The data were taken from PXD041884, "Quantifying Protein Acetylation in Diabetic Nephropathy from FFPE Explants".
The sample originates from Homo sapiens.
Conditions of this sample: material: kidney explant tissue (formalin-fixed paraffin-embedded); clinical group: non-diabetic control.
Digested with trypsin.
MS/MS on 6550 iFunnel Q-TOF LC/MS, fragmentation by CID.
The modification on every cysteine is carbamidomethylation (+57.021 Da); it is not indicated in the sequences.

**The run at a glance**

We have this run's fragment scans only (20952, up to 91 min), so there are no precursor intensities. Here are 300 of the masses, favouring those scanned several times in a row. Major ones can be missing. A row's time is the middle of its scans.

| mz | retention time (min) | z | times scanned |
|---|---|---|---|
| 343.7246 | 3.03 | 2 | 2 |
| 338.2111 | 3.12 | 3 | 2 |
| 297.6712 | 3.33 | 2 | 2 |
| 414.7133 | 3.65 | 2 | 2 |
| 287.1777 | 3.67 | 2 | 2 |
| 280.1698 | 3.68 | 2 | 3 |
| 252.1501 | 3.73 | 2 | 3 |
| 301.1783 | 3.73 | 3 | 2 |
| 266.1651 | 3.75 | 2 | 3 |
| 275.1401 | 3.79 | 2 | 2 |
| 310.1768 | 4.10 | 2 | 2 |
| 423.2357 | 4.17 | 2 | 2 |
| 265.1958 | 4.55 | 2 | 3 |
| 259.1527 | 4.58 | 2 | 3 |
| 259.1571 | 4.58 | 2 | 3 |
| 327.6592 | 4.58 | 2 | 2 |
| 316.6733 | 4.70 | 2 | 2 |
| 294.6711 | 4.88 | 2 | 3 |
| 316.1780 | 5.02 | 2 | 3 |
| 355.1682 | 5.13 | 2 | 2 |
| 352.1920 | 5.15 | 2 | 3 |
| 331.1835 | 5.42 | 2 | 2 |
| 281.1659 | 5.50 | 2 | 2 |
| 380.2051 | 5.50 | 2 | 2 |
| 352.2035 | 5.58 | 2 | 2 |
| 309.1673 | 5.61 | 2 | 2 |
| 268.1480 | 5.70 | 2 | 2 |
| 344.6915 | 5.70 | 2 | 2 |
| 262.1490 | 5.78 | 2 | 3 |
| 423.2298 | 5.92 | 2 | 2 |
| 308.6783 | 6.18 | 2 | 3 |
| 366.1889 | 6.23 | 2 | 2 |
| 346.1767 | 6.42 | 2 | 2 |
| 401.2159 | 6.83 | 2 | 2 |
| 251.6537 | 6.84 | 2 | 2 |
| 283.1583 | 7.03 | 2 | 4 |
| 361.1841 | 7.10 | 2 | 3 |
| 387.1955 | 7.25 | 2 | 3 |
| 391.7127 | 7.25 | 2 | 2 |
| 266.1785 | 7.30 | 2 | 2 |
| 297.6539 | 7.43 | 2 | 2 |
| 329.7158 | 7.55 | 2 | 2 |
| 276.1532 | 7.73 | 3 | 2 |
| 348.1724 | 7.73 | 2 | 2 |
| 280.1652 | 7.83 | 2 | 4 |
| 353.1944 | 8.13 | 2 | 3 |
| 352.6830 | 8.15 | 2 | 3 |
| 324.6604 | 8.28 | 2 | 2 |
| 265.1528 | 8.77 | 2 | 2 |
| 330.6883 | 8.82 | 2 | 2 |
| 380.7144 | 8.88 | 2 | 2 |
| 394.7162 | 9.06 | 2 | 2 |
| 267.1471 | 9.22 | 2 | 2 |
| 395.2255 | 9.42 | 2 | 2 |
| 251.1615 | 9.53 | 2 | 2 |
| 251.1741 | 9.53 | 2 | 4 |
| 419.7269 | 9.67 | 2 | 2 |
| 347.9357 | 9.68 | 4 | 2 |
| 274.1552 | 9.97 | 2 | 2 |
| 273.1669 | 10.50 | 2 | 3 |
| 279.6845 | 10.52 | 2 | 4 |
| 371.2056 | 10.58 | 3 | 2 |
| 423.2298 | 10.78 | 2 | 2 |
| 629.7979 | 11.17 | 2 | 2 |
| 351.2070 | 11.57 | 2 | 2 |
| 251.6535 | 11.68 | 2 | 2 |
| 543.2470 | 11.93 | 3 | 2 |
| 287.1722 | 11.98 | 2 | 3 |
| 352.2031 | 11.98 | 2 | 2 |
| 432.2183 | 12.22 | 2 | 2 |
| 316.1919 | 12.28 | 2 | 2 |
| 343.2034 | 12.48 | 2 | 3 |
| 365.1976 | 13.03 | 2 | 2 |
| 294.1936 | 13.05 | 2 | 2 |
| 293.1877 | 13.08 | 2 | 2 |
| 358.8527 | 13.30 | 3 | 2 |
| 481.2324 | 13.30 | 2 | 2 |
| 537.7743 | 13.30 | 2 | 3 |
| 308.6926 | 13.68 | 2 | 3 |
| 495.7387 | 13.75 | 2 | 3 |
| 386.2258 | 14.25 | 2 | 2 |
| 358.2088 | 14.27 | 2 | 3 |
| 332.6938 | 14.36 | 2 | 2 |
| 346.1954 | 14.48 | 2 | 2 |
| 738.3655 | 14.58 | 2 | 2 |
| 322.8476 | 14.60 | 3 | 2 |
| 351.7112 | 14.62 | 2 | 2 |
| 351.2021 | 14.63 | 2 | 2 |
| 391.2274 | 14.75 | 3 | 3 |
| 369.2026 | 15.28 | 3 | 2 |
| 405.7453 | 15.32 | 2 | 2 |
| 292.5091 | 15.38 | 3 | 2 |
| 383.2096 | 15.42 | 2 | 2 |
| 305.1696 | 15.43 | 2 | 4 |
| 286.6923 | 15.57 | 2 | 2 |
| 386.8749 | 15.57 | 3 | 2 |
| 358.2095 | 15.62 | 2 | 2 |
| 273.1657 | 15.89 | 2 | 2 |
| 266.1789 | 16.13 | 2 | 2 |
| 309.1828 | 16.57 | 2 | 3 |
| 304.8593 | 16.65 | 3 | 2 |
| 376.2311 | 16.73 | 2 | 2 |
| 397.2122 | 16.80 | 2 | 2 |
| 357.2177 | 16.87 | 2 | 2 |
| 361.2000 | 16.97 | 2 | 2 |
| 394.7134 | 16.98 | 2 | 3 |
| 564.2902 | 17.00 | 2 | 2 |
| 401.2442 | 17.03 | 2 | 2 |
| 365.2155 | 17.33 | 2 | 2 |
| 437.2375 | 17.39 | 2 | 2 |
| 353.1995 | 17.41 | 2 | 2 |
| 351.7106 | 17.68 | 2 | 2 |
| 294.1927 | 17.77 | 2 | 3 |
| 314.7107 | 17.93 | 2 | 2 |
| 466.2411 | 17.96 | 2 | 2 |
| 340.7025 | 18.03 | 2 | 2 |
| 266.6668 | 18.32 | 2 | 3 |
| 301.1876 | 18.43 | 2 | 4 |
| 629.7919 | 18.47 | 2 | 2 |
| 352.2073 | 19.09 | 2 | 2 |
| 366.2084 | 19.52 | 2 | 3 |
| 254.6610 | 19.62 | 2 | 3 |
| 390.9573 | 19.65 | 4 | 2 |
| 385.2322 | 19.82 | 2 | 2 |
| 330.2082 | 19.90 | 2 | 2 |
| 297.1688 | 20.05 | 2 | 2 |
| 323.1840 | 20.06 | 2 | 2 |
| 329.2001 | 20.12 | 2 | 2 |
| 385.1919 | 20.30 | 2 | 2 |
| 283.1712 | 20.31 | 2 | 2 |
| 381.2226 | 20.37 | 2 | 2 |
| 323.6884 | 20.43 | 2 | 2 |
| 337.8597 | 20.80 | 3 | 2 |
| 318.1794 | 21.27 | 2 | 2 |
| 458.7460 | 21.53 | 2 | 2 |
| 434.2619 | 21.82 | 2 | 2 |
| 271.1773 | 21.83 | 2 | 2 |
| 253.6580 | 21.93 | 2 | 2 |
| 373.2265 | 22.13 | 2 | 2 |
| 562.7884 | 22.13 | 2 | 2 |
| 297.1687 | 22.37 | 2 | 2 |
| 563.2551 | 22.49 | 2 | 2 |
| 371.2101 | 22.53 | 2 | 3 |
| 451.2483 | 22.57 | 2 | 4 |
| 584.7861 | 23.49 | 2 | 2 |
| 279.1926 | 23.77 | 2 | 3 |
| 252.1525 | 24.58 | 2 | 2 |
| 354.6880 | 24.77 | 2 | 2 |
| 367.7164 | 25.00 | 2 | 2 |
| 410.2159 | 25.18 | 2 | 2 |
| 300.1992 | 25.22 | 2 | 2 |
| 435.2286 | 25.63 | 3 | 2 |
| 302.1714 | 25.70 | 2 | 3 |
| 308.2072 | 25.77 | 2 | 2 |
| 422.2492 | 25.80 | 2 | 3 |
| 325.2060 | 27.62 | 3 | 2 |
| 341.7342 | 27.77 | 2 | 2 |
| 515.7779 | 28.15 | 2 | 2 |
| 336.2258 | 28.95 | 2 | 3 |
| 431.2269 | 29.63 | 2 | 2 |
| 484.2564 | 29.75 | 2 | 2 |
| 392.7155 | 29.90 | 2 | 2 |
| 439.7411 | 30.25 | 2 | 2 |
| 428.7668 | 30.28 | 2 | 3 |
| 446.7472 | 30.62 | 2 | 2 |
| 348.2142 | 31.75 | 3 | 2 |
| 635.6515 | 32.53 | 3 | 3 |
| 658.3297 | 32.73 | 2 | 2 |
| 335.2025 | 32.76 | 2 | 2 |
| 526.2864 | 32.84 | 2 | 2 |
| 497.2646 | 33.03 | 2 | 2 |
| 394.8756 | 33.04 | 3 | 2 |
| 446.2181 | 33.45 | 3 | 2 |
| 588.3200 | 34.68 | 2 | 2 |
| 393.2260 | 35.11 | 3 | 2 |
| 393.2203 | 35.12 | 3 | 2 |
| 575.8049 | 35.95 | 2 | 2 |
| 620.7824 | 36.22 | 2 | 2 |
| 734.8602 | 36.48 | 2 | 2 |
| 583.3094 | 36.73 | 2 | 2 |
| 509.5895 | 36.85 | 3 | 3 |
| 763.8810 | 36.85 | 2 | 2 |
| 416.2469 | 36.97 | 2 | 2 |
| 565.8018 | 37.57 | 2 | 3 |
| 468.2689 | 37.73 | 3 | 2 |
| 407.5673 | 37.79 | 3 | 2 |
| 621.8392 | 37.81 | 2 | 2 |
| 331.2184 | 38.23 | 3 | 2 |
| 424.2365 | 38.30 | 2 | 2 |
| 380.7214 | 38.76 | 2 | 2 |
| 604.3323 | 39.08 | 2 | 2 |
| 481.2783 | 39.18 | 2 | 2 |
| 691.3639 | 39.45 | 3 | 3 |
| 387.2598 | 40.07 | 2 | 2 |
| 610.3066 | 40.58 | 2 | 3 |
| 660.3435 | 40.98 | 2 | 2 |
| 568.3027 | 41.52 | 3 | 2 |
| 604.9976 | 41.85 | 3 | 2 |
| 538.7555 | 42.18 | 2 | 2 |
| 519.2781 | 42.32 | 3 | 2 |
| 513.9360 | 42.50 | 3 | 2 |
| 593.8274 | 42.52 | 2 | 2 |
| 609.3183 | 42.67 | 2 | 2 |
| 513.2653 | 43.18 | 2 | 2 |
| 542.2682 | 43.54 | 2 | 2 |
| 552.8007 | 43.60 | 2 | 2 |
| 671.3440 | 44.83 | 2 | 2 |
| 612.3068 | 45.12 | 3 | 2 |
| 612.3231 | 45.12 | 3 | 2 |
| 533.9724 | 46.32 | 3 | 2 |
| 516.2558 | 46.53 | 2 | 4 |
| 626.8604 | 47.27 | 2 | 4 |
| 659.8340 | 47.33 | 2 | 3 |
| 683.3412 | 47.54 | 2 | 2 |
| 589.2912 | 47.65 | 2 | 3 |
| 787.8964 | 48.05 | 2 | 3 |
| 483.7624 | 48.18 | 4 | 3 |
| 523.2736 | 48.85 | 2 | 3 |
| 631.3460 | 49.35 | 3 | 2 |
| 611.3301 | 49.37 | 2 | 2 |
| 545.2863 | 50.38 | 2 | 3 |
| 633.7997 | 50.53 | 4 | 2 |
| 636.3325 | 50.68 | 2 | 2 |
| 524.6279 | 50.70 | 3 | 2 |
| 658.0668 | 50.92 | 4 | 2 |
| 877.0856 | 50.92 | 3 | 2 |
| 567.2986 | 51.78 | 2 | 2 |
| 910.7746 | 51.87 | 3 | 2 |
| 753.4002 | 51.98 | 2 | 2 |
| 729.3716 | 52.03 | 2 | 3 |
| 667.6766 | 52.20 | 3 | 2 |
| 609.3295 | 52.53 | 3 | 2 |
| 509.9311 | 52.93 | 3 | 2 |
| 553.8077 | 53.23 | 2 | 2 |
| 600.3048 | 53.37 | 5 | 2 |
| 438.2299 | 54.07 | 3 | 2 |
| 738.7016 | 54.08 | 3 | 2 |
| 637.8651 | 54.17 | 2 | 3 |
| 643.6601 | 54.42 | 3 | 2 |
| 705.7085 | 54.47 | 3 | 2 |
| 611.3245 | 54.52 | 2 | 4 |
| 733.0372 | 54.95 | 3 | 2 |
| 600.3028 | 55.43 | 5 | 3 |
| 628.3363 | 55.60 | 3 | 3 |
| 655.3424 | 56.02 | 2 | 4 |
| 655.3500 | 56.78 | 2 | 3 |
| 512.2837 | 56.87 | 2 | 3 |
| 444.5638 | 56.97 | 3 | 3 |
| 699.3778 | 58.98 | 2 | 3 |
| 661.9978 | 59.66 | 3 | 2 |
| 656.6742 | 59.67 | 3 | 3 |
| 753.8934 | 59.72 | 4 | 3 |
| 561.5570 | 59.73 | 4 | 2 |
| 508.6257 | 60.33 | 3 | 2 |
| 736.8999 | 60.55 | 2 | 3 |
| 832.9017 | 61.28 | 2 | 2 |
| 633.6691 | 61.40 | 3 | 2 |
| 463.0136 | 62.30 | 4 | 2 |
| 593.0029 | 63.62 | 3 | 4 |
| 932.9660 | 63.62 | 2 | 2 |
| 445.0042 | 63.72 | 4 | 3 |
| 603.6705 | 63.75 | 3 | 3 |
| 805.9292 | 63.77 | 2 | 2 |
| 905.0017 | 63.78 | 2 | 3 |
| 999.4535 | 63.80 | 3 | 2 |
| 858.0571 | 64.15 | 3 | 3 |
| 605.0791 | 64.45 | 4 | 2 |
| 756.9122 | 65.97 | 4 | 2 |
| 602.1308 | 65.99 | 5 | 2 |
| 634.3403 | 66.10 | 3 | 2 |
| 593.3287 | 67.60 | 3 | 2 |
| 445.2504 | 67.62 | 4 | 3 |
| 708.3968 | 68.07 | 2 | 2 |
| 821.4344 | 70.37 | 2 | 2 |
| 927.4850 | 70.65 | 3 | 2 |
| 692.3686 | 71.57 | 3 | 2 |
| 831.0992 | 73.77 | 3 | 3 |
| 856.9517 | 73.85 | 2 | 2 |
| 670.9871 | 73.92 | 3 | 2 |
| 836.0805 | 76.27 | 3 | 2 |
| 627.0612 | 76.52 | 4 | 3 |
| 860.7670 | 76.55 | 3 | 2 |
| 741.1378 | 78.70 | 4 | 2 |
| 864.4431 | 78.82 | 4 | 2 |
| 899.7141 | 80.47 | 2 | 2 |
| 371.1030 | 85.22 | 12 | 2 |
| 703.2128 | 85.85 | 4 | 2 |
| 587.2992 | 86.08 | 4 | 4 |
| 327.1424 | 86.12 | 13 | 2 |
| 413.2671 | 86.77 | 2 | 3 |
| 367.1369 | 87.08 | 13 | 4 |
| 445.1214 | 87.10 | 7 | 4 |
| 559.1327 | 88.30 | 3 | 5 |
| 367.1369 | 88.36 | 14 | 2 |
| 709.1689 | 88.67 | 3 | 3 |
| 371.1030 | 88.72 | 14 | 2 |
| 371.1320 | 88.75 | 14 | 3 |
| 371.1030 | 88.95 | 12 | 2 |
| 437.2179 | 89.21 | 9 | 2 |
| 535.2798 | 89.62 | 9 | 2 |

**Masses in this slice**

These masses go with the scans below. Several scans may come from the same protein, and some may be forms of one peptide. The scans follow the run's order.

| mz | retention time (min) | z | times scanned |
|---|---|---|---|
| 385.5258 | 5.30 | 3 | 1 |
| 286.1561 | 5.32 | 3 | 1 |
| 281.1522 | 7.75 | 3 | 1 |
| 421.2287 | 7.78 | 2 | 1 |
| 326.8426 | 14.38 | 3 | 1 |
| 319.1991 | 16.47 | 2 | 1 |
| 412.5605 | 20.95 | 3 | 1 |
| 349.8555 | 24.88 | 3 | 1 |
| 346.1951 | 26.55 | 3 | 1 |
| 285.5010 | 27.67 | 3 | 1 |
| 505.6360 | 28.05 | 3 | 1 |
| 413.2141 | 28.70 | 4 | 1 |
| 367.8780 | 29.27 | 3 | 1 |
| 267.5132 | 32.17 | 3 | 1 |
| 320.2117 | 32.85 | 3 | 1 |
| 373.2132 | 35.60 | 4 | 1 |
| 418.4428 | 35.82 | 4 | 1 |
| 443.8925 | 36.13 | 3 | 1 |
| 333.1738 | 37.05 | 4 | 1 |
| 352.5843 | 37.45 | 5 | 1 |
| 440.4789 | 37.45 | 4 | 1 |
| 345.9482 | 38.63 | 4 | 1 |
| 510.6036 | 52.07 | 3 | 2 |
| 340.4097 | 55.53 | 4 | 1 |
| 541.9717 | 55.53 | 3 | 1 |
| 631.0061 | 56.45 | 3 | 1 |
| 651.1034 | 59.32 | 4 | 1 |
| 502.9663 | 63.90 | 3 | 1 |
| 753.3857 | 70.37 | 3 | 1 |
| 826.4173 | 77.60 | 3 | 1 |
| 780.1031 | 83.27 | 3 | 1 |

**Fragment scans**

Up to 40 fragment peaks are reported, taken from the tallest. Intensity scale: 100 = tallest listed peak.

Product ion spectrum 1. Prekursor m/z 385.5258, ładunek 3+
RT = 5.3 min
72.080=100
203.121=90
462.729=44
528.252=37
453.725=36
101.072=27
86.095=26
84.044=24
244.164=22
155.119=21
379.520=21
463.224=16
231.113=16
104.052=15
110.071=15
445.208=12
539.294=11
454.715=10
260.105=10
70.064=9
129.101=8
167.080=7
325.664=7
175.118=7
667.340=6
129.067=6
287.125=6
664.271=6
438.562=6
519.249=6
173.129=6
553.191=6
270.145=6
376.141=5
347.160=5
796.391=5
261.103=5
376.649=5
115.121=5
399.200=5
Fragment matches: 70.064 -> imm(P) | 72.080 -> imm(V) | 84.044 -> imm(E-H2O) | 101.072 -> imm(Q) | 104.052 -> imm(M) | 110.071 -> imm(H) | 129.101 -> y(1)-H2O+ | 203.121 -> a(2)+ | 231.113 -> b(2)+ | 244.164 -> y(2)+ | 260.105 -> int(MQ) | 270.145 -> y(5)++ | 325.664 -> y(6)-NH3++ | 379.520 -> prec-H2O+++ | 453.725 -> y(8)-H2O++ | 462.729 -> y(8)++ | 519.249 -> y(9)-H2O++ | 528.252 -> y(9)++ | 539.294 -> y(5)+ | 667.340 -> y(6)+ | 796.391 -> y(7)+
Sequences that fit:
#1 VMQEQGTHPK | 0.99

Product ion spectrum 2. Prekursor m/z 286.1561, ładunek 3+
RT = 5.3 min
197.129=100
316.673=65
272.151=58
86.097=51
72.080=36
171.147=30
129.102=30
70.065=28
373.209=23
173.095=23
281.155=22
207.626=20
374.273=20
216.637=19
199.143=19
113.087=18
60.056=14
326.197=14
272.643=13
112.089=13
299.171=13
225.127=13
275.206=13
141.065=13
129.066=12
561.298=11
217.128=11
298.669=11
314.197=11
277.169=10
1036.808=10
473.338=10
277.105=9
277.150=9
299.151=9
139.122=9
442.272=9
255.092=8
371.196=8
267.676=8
Fragment matches: 86.097 -> imm(L/I) | 197.129 -> a(2)+ | 207.626 -> y(3)-H2O++ | 225.127 -> b(2)+ | 272.151 -> y(4)-H2O++ | 272.643 -> y(4)-NH3++ | 277.150 -> b(5)++ | 281.155 -> y(4)++ | 316.673 -> y(5)++ | 373.209 -> y(6)++ | 561.298 -> y(4)+
Sequences that fit:
#1 (-17.03)-QLAEKER | 0.90

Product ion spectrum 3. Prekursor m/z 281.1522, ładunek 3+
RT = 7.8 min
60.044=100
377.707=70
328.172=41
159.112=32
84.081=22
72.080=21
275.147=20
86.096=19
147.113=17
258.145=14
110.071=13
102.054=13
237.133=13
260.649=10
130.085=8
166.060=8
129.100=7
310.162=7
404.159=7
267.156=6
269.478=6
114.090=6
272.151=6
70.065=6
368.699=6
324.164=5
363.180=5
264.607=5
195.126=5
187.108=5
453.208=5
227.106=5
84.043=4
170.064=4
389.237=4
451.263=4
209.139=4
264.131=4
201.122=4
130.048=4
Fragment matches: 60.044 -> a(1)+ | 72.080 -> imm(V) | 84.043 -> imm(E-H2O) | 84.081 -> imm(K-NH3) | 86.096 -> imm(L/I) | 102.054 -> imm(E) | 110.071 -> imm(H) | 129.100 -> y(1)-H2O+ | 130.085 -> y(1)-NH3+ | 147.113 -> y(1)+ | 159.112 -> a(2)+ | 187.108 -> b(2)+ | 195.126 -> y(3)++ | 209.139 -> int(VH-CO) | 227.106 -> b(4)++ | 237.133 -> int(VH) | 258.145 -> y(2)-H2O+ | 275.147 -> prec-H2O+++ | 324.164 -> b(3)+ | 328.172 -> y(5)++ | 368.699 -> y(6)-H2O++ | 377.707 -> y(6)++ | 389.237 -> y(3)+ | 453.208 -> b(4)+
Sequences that fit:
#1 SVHELEK | 0.95

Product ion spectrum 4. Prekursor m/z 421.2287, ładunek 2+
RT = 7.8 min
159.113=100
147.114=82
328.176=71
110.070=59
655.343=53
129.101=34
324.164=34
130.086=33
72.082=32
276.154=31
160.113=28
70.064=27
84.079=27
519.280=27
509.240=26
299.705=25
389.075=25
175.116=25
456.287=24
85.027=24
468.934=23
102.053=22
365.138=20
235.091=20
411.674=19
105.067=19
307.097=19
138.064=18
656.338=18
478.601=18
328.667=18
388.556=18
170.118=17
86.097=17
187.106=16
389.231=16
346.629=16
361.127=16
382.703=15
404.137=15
Same neutral mass as scan 3, at another charge and at about the same time. Shared peaks include scan 3's b(2)+, b(3)+, y(1)+ and y(5)++.
Fragment matches: 72.082 -> imm(V) | 86.097 -> imm(L/I) | 102.053 -> imm(E) | 110.070 -> imm(H) | 129.101 -> y(1)-H2O+ | 130.086 -> y(1)-NH3+ | 147.114 -> y(1)+ | 159.113 -> a(2)+ | 187.106 -> b(2)+ | 276.154 -> y(2)+ | 324.164 -> b(3)+ | 328.176 -> y(5)++ | 655.343 -> y(5)+
Sequences that fit:
#1 SVHELEK | 0.90

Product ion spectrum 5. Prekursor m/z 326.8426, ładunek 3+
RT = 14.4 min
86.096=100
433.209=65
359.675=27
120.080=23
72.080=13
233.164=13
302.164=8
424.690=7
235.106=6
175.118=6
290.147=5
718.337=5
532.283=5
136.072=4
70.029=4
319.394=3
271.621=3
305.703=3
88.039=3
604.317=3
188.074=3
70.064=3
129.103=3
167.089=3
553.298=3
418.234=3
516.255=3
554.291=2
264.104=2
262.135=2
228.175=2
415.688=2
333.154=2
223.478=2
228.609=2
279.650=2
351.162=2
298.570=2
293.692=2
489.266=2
Fragment matches: 86.096 -> imm(L/I) | 88.039 -> imm(D) | 120.080 -> imm(F) | 175.118 -> y(1)+ | 233.164 -> a(2)+ | 290.147 -> y(2)+ | 302.164 -> y(5)++ | 351.162 -> y(6)-NH3++ | 359.675 -> y(6)++ | 418.234 -> y(3)+ | 424.690 -> y(7)-NH3++ | 433.209 -> y(7)++ | 532.283 -> y(4)+ | 718.337 -> y(6)+
Sequences that fit:
#1 LFDANKDR | 0.90

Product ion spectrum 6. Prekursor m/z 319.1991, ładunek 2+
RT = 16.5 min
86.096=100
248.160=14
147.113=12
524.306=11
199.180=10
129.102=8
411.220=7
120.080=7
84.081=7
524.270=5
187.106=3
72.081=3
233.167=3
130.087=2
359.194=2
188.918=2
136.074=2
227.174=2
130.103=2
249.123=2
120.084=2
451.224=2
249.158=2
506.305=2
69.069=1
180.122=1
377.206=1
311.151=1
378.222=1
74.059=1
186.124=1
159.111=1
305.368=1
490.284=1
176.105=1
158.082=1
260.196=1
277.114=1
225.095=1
Fragment matches: none
Sequences that fit: no reliable match

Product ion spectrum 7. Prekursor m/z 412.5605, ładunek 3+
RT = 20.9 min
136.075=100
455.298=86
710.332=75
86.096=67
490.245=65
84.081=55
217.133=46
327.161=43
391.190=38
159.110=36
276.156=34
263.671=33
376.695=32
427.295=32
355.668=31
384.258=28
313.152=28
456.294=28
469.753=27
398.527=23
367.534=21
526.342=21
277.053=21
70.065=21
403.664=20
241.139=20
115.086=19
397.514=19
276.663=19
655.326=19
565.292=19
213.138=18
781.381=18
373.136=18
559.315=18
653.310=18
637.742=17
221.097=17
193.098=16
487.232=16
Fragment matches: 84.081 -> imm(K-NH3) | 86.096 -> imm(L/I) | 136.075 -> imm(Y) | 263.671 -> b(6)++ | 276.156 -> y(2)+ | 327.161 -> y(5)++ | 355.668 -> y(6)++ | 384.258 -> b(4)+ | 391.190 -> y(7)++ | 455.298 -> b(5)+ | 490.245 -> y(4)+ | 526.342 -> b(6)+ | 653.310 -> y(5)+ | 710.332 -> y(6)+ | 781.381 -> y(7)+
Sequences that fit:
#1 KALAAAGYDVEK | 0.99

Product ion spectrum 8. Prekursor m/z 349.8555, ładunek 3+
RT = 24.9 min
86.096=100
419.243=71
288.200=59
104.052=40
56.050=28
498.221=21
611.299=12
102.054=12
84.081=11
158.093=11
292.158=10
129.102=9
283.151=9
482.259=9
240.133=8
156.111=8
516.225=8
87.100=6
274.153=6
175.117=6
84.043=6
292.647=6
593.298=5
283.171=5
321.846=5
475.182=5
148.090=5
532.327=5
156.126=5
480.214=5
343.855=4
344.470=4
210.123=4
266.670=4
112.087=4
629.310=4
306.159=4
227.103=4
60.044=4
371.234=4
Fragment matches: 84.043 -> imm(E-H2O) | 84.081 -> imm(K-NH3) | 86.096 -> imm(L/I) | 87.100 -> imm(L/I) isotope | 102.054 -> a(1)+ | 104.052 -> imm(M) | 112.087 -> imm(R-NH3) | 158.093 -> y(1)-NH3+ | 175.117 -> y(1)+ | 210.123 -> y(3)++ | 240.133 -> b(2)-H2O+ | 266.670 -> y(4)++ | 288.200 -> y(2)+ | 306.159 -> b(5)-H2O++ | 343.855 -> prec-H2O+++ | 419.243 -> y(3)+ | 498.221 -> b(4)-H2O+ | 516.225 -> b(4)+ | 532.327 -> y(4)+ | 611.299 -> b(5)-H2O+ | 629.310 -> b(5)+
Sequences that fit:
#1 EKEELMLR | 0.70

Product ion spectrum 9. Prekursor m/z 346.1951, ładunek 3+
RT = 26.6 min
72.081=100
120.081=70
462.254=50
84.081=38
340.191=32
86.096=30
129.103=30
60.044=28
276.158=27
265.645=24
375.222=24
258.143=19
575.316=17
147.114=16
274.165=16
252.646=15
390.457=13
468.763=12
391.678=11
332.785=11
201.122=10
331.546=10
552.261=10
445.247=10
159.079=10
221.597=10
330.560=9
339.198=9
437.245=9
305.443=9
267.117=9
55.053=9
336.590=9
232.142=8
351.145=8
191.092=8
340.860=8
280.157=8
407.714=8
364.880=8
Fragment matches: 60.044 -> imm(S) | 72.081 -> imm(V) | 84.081 -> imm(K-NH3) | 86.096 -> imm(L/I) | 120.081 -> imm(F) | 129.103 -> y(1)-H2O+ | 147.114 -> y(1)+ | 252.646 -> b(4)++ | 258.143 -> y(2)-H2O+ | 276.158 -> y(2)+ | 340.191 -> prec-H2O+++ | 375.222 -> y(3)+ | 445.247 -> y(8)++ | 462.254 -> y(4)+ | 575.316 -> b(5)+
Sequences that fit:
#1 FKIDASVEK | 0.99

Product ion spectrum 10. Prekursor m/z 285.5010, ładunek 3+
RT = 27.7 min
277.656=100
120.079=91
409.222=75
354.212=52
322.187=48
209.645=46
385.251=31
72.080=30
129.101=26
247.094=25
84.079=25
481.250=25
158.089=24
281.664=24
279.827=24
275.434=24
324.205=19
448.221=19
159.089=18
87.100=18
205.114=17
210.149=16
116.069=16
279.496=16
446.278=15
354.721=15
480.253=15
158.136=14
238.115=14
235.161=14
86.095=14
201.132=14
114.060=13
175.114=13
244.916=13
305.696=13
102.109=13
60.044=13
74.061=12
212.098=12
Fragment matches: 60.044 -> imm(S) | 72.080 -> imm(V) | 120.079 -> imm(F) | 205.114 -> y(3)++ | 279.496 -> prec-H2O+++ | 279.827 -> prec-NH3+++ | 322.187 -> y(2)+ | 354.212 -> y(6)++ | 409.222 -> y(3)+ | 446.278 -> b(4)+ | 480.253 -> y(4)+
Sequences that fit:
#1 FKVASFR | 0.95

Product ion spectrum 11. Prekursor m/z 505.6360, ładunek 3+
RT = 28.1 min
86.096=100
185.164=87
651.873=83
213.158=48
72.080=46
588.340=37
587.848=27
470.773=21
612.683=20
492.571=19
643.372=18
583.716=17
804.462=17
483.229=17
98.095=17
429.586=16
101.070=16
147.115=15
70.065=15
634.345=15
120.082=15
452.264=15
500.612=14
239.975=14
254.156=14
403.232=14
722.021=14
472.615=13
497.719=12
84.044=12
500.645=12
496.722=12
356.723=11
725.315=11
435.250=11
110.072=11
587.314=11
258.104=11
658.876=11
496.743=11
Fragment matches: 72.080 -> imm(V) | 84.044 -> imm(Q-NH3) | 86.096 -> imm(L/I) | 101.070 -> imm(Q) | 147.115 -> y(1)+ | 185.164 -> a(2)+ | 213.158 -> b(2)+ | 452.264 -> y(10)++ | 472.615 -> y(15)+++ | 587.848 -> y(13)++ | 634.345 -> y(7)+ | 651.873 -> y(14)++ | 804.462 -> y(9)+
Sequences that fit:
#1 VLQATVVAVGSGSK(+14.02)GK | 0.35

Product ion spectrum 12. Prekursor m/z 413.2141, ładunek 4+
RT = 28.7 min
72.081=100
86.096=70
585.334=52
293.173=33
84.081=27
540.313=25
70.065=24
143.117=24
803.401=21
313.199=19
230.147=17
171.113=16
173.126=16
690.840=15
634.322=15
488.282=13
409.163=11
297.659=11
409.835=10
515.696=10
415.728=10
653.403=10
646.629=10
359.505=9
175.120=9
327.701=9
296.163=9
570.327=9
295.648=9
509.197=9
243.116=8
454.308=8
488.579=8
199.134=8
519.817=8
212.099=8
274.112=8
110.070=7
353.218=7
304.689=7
Fragment matches: none
Sequences that fit: unknown

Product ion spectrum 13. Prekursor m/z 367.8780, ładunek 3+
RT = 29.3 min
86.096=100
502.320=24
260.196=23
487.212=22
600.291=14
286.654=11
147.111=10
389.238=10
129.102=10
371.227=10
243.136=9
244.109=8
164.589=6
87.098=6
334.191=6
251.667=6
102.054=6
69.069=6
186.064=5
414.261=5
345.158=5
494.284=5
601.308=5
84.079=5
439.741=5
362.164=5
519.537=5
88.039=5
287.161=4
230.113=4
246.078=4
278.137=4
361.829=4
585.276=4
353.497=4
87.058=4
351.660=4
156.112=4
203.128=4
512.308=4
Fragment matches: 84.079 -> imm(K-NH3) | 86.096 -> imm(L/I) | 87.098 -> imm(L/I) isotope | 88.039 -> imm(D) | 102.054 -> imm(E) | 129.102 -> y(1)-H2O+ | 147.111 -> y(1)+ | 244.109 -> b(4)++ | 251.667 -> y(4)++ | 260.196 -> y(2)+ | 287.161 -> y(7)+++ | 371.227 -> y(3)-H2O+ | 389.238 -> y(3)+ | 487.212 -> b(4)+ | 494.284 -> y(8)++ | 502.320 -> y(4)+ | 600.291 -> b(5)+
Sequences that fit:
#1 NKEDIIELK | 0.99

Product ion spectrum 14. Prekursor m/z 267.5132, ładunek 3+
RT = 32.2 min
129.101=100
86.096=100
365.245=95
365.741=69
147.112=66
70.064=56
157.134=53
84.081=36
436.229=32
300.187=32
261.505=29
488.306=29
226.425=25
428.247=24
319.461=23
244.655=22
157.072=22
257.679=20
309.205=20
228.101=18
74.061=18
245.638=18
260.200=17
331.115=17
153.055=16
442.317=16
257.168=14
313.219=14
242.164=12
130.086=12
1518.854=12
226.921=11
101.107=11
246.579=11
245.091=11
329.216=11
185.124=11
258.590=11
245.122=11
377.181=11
Fragment matches: 74.061 -> y(1)++ | 84.081 -> imm(K-NH3) | 86.096 -> imm(L/I) | 101.107 -> imm(K) | 129.101 -> y(1)-H2O+ | 130.086 -> y(1)-NH3+ | 147.112 -> y(1)+ | 157.134 -> a(2)+ | 244.655 -> y(4)++ | 260.200 -> y(2)+ | 261.505 -> prec-H2O+++ | 300.187 -> y(5)-NH3++ | 313.219 -> b(3)+ | 365.245 -> y(6)++ | 428.247 -> b(4)+ | 488.306 -> y(4)+
Sequences that fit:
#1 ALKDLLK | 0.98

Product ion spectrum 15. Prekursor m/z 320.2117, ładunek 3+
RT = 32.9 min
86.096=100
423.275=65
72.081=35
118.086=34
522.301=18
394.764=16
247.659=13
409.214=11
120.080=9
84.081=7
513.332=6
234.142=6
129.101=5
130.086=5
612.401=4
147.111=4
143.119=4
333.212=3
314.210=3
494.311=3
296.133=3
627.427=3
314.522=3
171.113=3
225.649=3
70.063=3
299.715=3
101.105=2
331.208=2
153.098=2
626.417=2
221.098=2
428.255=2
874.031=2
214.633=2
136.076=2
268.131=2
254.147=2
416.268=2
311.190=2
Fragment matches: 72.081 -> imm(V) | 84.081 -> imm(K-NH3) | 86.096 -> imm(L/I) | 101.105 -> imm(K) | 129.101 -> y(1)-H2O+ | 130.086 -> y(1)-NH3+ | 143.119 -> a(2)+ | 147.111 -> y(1)+ | 153.098 -> b(2)-H2O+ | 171.113 -> b(2)+ | 234.142 -> y(2)+ | 314.210 -> prec-H2O+++ | 333.212 -> y(3)+ | 394.764 -> y(7)++ | 423.275 -> y(8)++ | 513.332 -> b(5)+ | 626.417 -> b(6)+
Sequences that fit:
#1 LGLK(+14.02)SLVSK | 0.40
#2 LGIK(+14.02)SLVSK | 0.40
The sequence fits with Ile and with Leu.

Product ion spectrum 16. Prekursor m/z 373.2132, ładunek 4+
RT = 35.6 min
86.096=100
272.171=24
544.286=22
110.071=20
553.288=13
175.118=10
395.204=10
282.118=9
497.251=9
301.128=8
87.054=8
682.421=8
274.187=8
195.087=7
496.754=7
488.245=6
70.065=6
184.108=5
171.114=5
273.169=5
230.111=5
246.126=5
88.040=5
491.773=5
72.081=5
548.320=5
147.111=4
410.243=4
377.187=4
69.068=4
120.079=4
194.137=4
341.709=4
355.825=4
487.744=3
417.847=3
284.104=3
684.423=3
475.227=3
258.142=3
Fragment matches: 70.065 -> imm(P) | 86.096 -> imm(L/I) | 110.071 -> imm(H) | 175.118 -> y(1)+ | 195.087 -> b(2)+ | 258.142 -> int(GSI) | 272.171 -> y(2)+ | 282.118 -> b(3)+ | 301.128 -> int(YH) | 377.187 -> b(4)-H2O+ | 395.204 -> b(4)+ | 410.243 -> y(7)++ | 487.744 -> b(9)-H2O++ | 491.773 -> y(8)++ | 496.754 -> b(9)++ | 544.286 -> b(10)-H2O++ | 548.320 -> y(9)++ | 553.288 -> b(10)++ | 682.421 -> y(6)+
Sequences that fit:
#1 HGSIIYHPSLLPR | 0.90
#2 HGSIIYHPSILPR | 0.10
The sequence fits with Ile and with Leu.

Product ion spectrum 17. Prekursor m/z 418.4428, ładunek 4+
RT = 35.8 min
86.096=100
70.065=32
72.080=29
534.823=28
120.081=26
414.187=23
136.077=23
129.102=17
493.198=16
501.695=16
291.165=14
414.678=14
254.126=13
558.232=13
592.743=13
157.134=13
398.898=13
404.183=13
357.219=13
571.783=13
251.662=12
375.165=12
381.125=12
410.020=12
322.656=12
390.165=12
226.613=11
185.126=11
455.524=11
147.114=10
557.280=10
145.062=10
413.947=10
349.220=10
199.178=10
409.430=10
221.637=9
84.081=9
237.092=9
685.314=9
Fragment matches: none
Sequences that fit: not identified

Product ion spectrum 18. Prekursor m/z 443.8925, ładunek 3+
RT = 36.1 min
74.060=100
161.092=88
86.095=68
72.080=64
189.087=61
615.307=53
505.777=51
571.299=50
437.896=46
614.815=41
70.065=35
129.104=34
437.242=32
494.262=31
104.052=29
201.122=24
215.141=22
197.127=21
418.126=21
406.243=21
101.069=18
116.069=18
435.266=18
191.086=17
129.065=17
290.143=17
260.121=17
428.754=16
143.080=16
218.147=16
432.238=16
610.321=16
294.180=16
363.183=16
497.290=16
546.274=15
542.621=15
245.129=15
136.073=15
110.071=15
Fragment matches: 74.060 -> y(1)++ | 86.095 -> imm(L/I) | 104.052 -> imm(M) | 110.071 -> imm(H) | 129.104 -> y(1)-H2O+ | 161.092 -> a(2)+ | 189.087 -> b(2)+ | 201.122 -> int(SL) | 294.180 -> y(2)+ | 437.896 -> prec-H2O+++ | 505.777 -> y(8)++ | 571.299 -> y(9)++ | 614.815 -> y(10)++
Sequences that fit:
#1 TSMESLIHHFK | 0.98

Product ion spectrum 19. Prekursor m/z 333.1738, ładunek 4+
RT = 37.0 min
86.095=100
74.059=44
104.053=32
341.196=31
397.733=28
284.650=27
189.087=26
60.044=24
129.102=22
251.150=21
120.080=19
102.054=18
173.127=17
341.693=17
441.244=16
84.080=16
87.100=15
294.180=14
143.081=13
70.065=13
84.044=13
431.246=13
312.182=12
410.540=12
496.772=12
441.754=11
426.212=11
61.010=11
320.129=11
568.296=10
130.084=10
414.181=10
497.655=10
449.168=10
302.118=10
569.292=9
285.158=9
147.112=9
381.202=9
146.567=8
Same neutral mass as scan 18, at another charge. Shared peaks include that scan's b(2)+, y(1)++ and y(2)+.
Fragment matches: 60.044 -> imm(S) | 74.059 -> y(1)++ | 84.044 -> imm(E-H2O) | 84.080 -> imm(K-NH3) | 86.095 -> imm(L/I) | 87.100 -> imm(L/I) isotope | 102.054 -> imm(E) | 104.053 -> imm(M) | 120.080 -> imm(F) | 129.102 -> y(1)-H2O+ | 130.084 -> y(1)-NH3+ | 147.112 -> y(1)+ | 189.087 -> b(2)+ | 251.150 -> int(IH) | 284.650 -> y(4)++ | 294.180 -> y(2)+ | 302.118 -> b(3)-H2O+ | 320.129 -> b(3)+ | 341.196 -> y(5)++ | 381.202 -> y(9)+++ | 397.733 -> y(6)++ | 431.246 -> y(3)+ | 449.168 -> b(4)+ | 496.772 -> y(8)-H2O++ | 568.296 -> y(4)+
Sequences that fit:
#1 TSMESLIHHFK | 0.90

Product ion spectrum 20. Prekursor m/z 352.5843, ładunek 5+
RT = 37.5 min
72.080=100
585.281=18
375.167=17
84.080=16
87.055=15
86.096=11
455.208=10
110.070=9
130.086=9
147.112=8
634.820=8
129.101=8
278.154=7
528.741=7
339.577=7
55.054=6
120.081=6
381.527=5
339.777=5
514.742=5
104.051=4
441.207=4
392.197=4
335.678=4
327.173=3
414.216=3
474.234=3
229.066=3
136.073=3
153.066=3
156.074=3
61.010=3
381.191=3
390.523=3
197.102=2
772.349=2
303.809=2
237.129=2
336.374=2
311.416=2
Fragment matches: 72.080 -> imm(V) | 84.080 -> imm(K-NH3) | 86.096 -> imm(L/I) | 87.055 -> imm(N) | 104.051 -> imm(M) | 110.070 -> imm(H) | 120.081 -> imm(F) | 129.101 -> y(1)-H2O+ | 130.086 -> y(1)-NH3+ | 136.073 -> imm(Y) | 147.112 -> y(1)+ | 278.154 -> y(2)+ | 303.809 -> b(6)+++ | 375.167 -> y(3)-NH3+ | 390.523 -> b(8)+++ | 392.197 -> y(3)+ | 455.208 -> b(6)++ | 474.234 -> y(4)-NH3+ | 528.741 -> b(7)++ | 585.281 -> b(8)++ | 634.820 -> b(9)++ | 772.349 -> b(5)+
Sequences that fit:
#1 YREWHHFLVVNMK | 0.99

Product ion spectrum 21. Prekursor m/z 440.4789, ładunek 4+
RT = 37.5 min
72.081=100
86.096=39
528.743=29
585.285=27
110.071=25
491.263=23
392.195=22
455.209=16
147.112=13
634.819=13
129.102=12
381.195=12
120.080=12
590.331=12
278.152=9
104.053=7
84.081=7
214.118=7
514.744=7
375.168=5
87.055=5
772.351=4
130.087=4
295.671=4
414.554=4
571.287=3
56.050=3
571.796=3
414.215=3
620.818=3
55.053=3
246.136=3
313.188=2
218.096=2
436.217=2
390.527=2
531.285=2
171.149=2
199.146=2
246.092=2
Same neutral mass as scan 20, in a different charge state and at about the same time. Shared peaks include scan 20's b(6)++, b(7)++, b(8)++, b(8)+++, b(9)++, y(1)+, y(2)+ and y(3)+.
Fragment matches: 72.081 -> imm(V) | 84.081 -> imm(K-NH3) | 86.096 -> imm(L/I) | 87.055 -> imm(N) | 104.053 -> imm(M) | 110.071 -> imm(H) | 120.080 -> imm(F) | 129.102 -> y(1)-H2O+ | 130.087 -> y(1)-NH3+ | 147.112 -> y(1)+ | 171.149 -> int(VV-CO) | 199.146 -> int(VV) | 214.118 -> int(VN) | 218.096 -> int(NM-CO) | 246.092 -> int(NM) | 246.136 -> y(4)++ | 278.152 -> y(2)+ | 295.671 -> y(5)++ | 313.188 -> int(VVN) | 375.168 -> y(3)-NH3+ | 390.527 -> b(8)+++ | 392.195 -> y(3)+ | 436.217 -> prec-NH3++++ | 455.209 -> b(6)++ | 491.263 -> y(4)+ | 528.743 -> b(7)++ | 585.285 -> b(8)++ | 590.331 -> y(5)+ | 634.819 -> b(9)++ | 772.351 -> b(5)+
Sequences that fit:
#1 YREWHHFLVVNMK | 0.99

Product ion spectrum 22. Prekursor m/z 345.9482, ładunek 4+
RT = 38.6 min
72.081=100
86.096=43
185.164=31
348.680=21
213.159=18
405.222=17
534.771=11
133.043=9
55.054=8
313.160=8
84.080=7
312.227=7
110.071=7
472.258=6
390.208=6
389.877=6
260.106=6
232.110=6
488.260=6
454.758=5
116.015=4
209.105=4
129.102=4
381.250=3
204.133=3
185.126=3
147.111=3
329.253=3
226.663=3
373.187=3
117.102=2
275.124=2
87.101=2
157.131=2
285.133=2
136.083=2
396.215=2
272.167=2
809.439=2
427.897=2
Fragment matches: 72.081 -> imm(V) | 86.096 -> imm(L/I) | 87.101 -> imm(L/I) isotope | 110.071 -> imm(H) | 185.164 -> a(2)+ | 213.159 -> b(2)+ | 313.160 -> y(5)++ | 348.680 -> y(6)++ | 396.215 -> y(7)-H2O++ | 405.222 -> y(7)++ | 809.439 -> y(7)+
Sequences that fit:
#1 VILENIASHEPR picked at isotope +3 | 0.30

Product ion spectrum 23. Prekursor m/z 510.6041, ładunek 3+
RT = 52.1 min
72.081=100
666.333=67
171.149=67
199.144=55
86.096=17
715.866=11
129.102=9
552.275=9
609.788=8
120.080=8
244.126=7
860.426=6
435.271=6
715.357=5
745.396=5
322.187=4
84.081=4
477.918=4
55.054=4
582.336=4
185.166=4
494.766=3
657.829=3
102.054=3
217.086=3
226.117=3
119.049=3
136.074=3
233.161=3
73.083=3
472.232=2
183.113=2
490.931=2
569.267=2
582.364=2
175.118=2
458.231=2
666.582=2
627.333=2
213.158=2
Fragment matches: 72.081 -> imm(V) | 73.083 -> imm(V) isotope | 84.081 -> imm(K-NH3) | 86.096 -> imm(L/I) | 120.080 -> imm(F) | 136.074 -> imm(Y) | 171.149 -> a(2)+ | 175.118 -> y(1)+ | 185.166 -> int(VL-CO) | 199.144 -> b(2)+ | 213.158 -> int(VL) | 244.126 -> int(DK) | 322.187 -> y(2)+ | 435.271 -> y(3)+ | 494.766 -> y(7)++ | 552.275 -> y(8)++ | 582.336 -> y(4)+ | 609.788 -> y(9)++ | 657.829 -> y(10)-NH3++ | 666.333 -> y(10)++ | 715.866 -> y(11)++ | 745.396 -> y(5)+ | 860.426 -> y(6)+
Sequences that fit:
#1 VVLDDKDYFLFR | 0.99

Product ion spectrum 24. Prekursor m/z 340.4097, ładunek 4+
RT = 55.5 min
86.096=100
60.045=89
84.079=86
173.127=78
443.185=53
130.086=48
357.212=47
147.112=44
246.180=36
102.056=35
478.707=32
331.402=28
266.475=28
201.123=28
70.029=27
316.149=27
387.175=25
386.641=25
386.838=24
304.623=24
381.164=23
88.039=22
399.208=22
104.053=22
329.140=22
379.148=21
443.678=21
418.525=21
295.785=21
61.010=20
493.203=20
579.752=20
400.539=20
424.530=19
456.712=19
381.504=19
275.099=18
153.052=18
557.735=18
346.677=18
Fragment matches: 60.045 -> a(1)+ | 86.096 -> imm(L/I) | 88.039 -> imm(D) | 102.056 -> imm(E) | 104.053 -> imm(M) | 130.086 -> y(1)-NH3+ | 147.112 -> y(1)+ | 173.127 -> a(2)+ | 201.123 -> b(2)+ | 246.180 -> y(2)+ | 316.149 -> b(3)+ | 357.212 -> y(3)-H2O+ | 579.752 -> y(10)++
Sequences that fit:
#1 SLDMDSIIAEVK plus a calcium ion in place of two protons (+37.947 Da), site not determined | 0.40

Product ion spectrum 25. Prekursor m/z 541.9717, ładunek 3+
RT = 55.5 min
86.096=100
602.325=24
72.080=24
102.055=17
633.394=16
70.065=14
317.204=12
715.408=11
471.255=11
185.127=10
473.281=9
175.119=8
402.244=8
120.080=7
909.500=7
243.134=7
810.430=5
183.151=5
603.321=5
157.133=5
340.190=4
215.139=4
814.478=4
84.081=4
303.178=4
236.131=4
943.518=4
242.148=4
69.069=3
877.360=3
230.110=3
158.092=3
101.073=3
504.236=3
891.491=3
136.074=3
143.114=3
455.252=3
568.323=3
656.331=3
Fragment matches: 70.065 -> imm(P) | 72.080 -> imm(V) | 86.096 -> imm(L/I) | 102.055 -> imm(E) | 157.133 -> a(2)+ | 158.092 -> y(1)-NH3+ | 175.119 -> y(1)+ | 185.127 -> b(2)+ | 215.139 -> int(LE-CO) | 242.148 -> b(3)+ | 243.134 -> int(LE) | 303.178 -> y(2)+ | 402.244 -> y(3)+ | 471.255 -> b(5)+ | 473.281 -> y(4)+ | 568.323 -> y(10)-H2O++ | 602.325 -> y(5)+ | 715.408 -> y(6)+ | 810.430 -> b(8)+ | 814.478 -> y(7)+ | 891.491 -> b(9)-H2O+ | 909.500 -> b(9)+ | 943.518 -> y(8)+
Sequences that fit:
#1 LAGTQPLEVLEAVQR | 0.99

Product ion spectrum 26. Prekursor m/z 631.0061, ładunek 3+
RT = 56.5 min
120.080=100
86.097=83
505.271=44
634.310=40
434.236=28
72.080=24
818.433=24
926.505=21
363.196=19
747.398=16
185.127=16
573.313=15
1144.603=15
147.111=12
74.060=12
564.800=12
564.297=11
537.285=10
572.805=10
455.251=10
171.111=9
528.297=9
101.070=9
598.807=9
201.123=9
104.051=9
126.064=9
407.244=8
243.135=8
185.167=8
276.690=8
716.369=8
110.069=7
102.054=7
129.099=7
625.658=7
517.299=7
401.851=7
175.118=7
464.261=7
Fragment matches: 72.080 -> imm(V) | 74.060 -> imm(T) | 86.097 -> imm(L/I) | 102.054 -> imm(E) | 110.069 -> imm(H) | 120.080 -> imm(F) | 175.118 -> y(1)+ | 185.127 -> int(AL) | 185.167 -> a(2)+ | 243.135 -> int(LE) | 363.196 -> y(3)+ | 434.236 -> y(4)+ | 455.251 -> b(8)-NH3++ | 505.271 -> y(5)+ | 537.285 -> b(9)++ | 564.297 -> b(10)-NH3++ | 564.800 -> b(10)-NH3++ isotope | 572.805 -> b(10)++ | 634.310 -> y(6)+ | 747.398 -> y(7)+ | 818.433 -> y(8)+ | 926.505 -> b(8)+ | 1144.603 -> b(10)+
Sequences that fit:
#1 VIHLTFNTFALEAASTR | 0.99

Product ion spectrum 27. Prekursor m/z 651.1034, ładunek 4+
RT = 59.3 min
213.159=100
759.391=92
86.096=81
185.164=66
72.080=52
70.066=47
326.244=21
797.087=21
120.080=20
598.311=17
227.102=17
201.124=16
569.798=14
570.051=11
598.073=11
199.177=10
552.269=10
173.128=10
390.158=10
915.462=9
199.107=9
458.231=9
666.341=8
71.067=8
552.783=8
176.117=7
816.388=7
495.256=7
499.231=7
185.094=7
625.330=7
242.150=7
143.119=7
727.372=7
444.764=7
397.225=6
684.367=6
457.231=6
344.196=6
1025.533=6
Fragment matches: none
Sequences that fit: not identified

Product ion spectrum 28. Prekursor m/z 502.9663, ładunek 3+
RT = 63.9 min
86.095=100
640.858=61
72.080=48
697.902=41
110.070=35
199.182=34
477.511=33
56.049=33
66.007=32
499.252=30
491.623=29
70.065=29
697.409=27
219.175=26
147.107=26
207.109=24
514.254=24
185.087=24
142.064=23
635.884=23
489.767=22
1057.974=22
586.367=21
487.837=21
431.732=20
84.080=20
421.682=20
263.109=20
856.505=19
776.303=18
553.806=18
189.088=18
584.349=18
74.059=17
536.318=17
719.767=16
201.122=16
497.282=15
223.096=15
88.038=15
Fragment matches: 86.095 -> imm(L/I) | 88.038 -> imm(D) | 110.070 -> imm(H) | 199.182 -> a(2)+ | 497.282 -> prec-NH3+++ | 640.858 -> y(10)++ | 697.409 -> y(11)++
Sequences that fit:
#1 LLDLLHLQLICR | 0.35

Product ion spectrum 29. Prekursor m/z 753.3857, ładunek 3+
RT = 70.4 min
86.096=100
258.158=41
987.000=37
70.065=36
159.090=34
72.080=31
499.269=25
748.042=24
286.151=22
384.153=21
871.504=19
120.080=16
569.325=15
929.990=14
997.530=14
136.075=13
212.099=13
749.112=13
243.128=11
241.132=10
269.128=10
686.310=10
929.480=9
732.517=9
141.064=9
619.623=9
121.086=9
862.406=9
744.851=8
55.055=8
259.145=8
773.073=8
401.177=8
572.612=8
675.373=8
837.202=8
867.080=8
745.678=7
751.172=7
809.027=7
Fragment matches: 70.065 -> imm(P) | 72.080 -> imm(V) | 86.096 -> imm(L/I) | 159.090 -> imm(W) | 212.099 -> int(PN) | 258.158 -> a(2)+ | 286.151 -> b(2)+ | 401.177 -> b(3)+ | 675.373 -> y(6)+ | 871.504 -> y(8)+ | 929.480 -> y(17)++ | 929.990 -> y(17)++ isotope | 987.000 -> y(18)++
Sequences that fit:
#1 WVDPNSPVLLEDPVLCALAK + a sodium ion in place of a proton (+21.982 Da) (site open) | 0.30

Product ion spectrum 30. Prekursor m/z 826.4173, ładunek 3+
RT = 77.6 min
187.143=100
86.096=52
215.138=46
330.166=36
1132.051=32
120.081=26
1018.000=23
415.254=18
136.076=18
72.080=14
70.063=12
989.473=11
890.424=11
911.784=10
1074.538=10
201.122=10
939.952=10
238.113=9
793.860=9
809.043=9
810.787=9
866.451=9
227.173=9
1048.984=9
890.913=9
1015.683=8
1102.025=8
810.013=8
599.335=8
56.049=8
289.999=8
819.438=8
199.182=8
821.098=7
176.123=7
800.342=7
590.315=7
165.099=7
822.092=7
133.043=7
Fragment matches: 72.080 -> imm(V) | 86.096 -> imm(L/I) | 120.081 -> imm(F) | 136.076 -> imm(Y) | 187.143 -> a(2)+ | 201.122 -> int(VT) | 215.138 -> b(2)+ | 330.166 -> b(3)+ | 599.335 -> b(6)+ | 866.451 -> y(8)+ | 890.424 -> y(16)++ | 939.952 -> y(17)++ | 1018.000 -> y(19)++ | 1074.538 -> y(20)++ | 1132.051 -> y(21)++
Sequences that fit:
#1 TIDIGVVTAEEALNYGFSGVMLR, carrying a sodium ion in place of a proton (+21.982 Da) at an undetermined site | 0.40

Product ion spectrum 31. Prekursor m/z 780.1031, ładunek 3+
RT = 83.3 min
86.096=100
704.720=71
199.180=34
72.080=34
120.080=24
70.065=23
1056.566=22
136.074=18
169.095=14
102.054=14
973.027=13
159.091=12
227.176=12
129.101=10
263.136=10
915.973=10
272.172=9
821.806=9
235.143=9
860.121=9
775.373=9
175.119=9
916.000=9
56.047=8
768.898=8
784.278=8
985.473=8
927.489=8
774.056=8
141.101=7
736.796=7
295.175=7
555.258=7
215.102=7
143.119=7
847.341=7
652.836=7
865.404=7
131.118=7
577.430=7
Fragment matches: none
Sequences that fit: unassigned

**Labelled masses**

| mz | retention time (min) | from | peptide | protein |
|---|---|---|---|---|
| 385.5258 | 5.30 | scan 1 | VMQEQGTHPK | MYH9 |
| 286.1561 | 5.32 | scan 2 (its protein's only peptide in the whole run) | (-17.03)-QLAEKER | HOOK1 (rests on one peptide) |
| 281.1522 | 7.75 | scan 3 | SVHELEK | MYH9 |
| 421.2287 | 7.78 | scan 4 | SVHELEK | MYH9 |
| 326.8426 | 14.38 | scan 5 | LFDANKDR | GPI |
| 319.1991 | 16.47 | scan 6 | no label | - |
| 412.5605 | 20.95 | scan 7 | KALAAAGYDVEK | H1-4 (or a close relative) |
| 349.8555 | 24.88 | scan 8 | EKEELMLR (uncertain) | EZR, if the peptide is right |
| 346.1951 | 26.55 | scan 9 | FKIDASVEK | CUBN |
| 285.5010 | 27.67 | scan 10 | FKVASFR | PEBP1 |
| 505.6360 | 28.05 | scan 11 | VLQATVVAVGSGSK(+14.02)GK (only a guess) | HSPE1, if the peptide is right |
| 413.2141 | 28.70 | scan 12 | no label | - |
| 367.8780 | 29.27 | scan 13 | NKEDIIELK | CUBN |
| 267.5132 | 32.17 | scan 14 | ALKDLLK | PTGR1 (or a close relative) |
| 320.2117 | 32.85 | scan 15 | LGLK(+14.02)SLVSK (I or L uncertain) | H1-4 (or a close relative) |
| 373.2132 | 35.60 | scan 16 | HGSIIYHPSLLPR | ALDH1L1 (or a close relative) |
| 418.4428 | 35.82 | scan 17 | no label | - |
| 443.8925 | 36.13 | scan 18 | TSMESLIHHFK | NDUFS2 |
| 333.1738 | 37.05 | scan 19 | TSMESLIHHFK | NDUFS2 |
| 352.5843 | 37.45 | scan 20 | YREWHHFLVVNMK | PEBP1 |
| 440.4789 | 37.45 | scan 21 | YREWHHFLVVNMK | PEBP1 |
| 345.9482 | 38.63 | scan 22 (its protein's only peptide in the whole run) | VILENIASHEPR picked at isotope +3 (only a guess) | SPTA1, if the peptide is right (rests on one peptide) |
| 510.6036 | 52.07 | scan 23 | VVLDDKDYFLFR | HSPE1 |
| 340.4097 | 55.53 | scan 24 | SLDMDSIIAEVK plus a calcium ion in place of two protons (+37.947 Da), site not determined (only a guess) | KRT8 (or a close relative), if the peptide is right |
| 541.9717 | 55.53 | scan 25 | LAGTQPLEVLEAVQR | UBA1 |
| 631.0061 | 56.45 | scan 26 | VIHLTFNTFALEAASTR | CUBN |
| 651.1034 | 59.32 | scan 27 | no label | - |
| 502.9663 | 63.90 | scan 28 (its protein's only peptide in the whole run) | LLDLLHLQLICR (only a guess) | SPTA1, if the peptide is right (rests on one peptide) |
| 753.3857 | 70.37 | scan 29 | WVDPNSPVLLEDPVLCALAK with a sodium ion in place of a proton (+21.982 Da) (unlocalised) (only a guess) | AKR1C3 (or a close relative), if the peptide is right |
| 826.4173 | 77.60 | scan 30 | TIDIGVVTAEEALNYGFSGVMLR + a sodium ion in place of a proton (+21.982 Da) (site open) (only a guess) | NDUFS2, if the peptide is right |
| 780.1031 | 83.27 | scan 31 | no label | - |

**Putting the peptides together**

- Scans 1, 3 and 4: 2 peptides of Myosin-9 (MYH9, P35579). These scans cover residues 546-555 and 1519-1525 of its 1960 residues.
- Scans 7 and 15: 2 peptides of Histone H1.4 (H1-4, P10412). These scans cover residues 64-75 and 82-90 of its 219 residues. Each could also come from a close relative.
- Scans 9, 13 and 26: 3 peptides of Cubilin (CUBN, O60494). These scans cover residues 88-96, 798-806 and 3196-3212 of its 3623 residues.
- Scans 10, 20 and 21: 2 peptides of Phosphatidylethanolamine-binding protein 1 (PEBP1, P30086). These scans cover residues 81-93 and 149-155 of its 187 residues.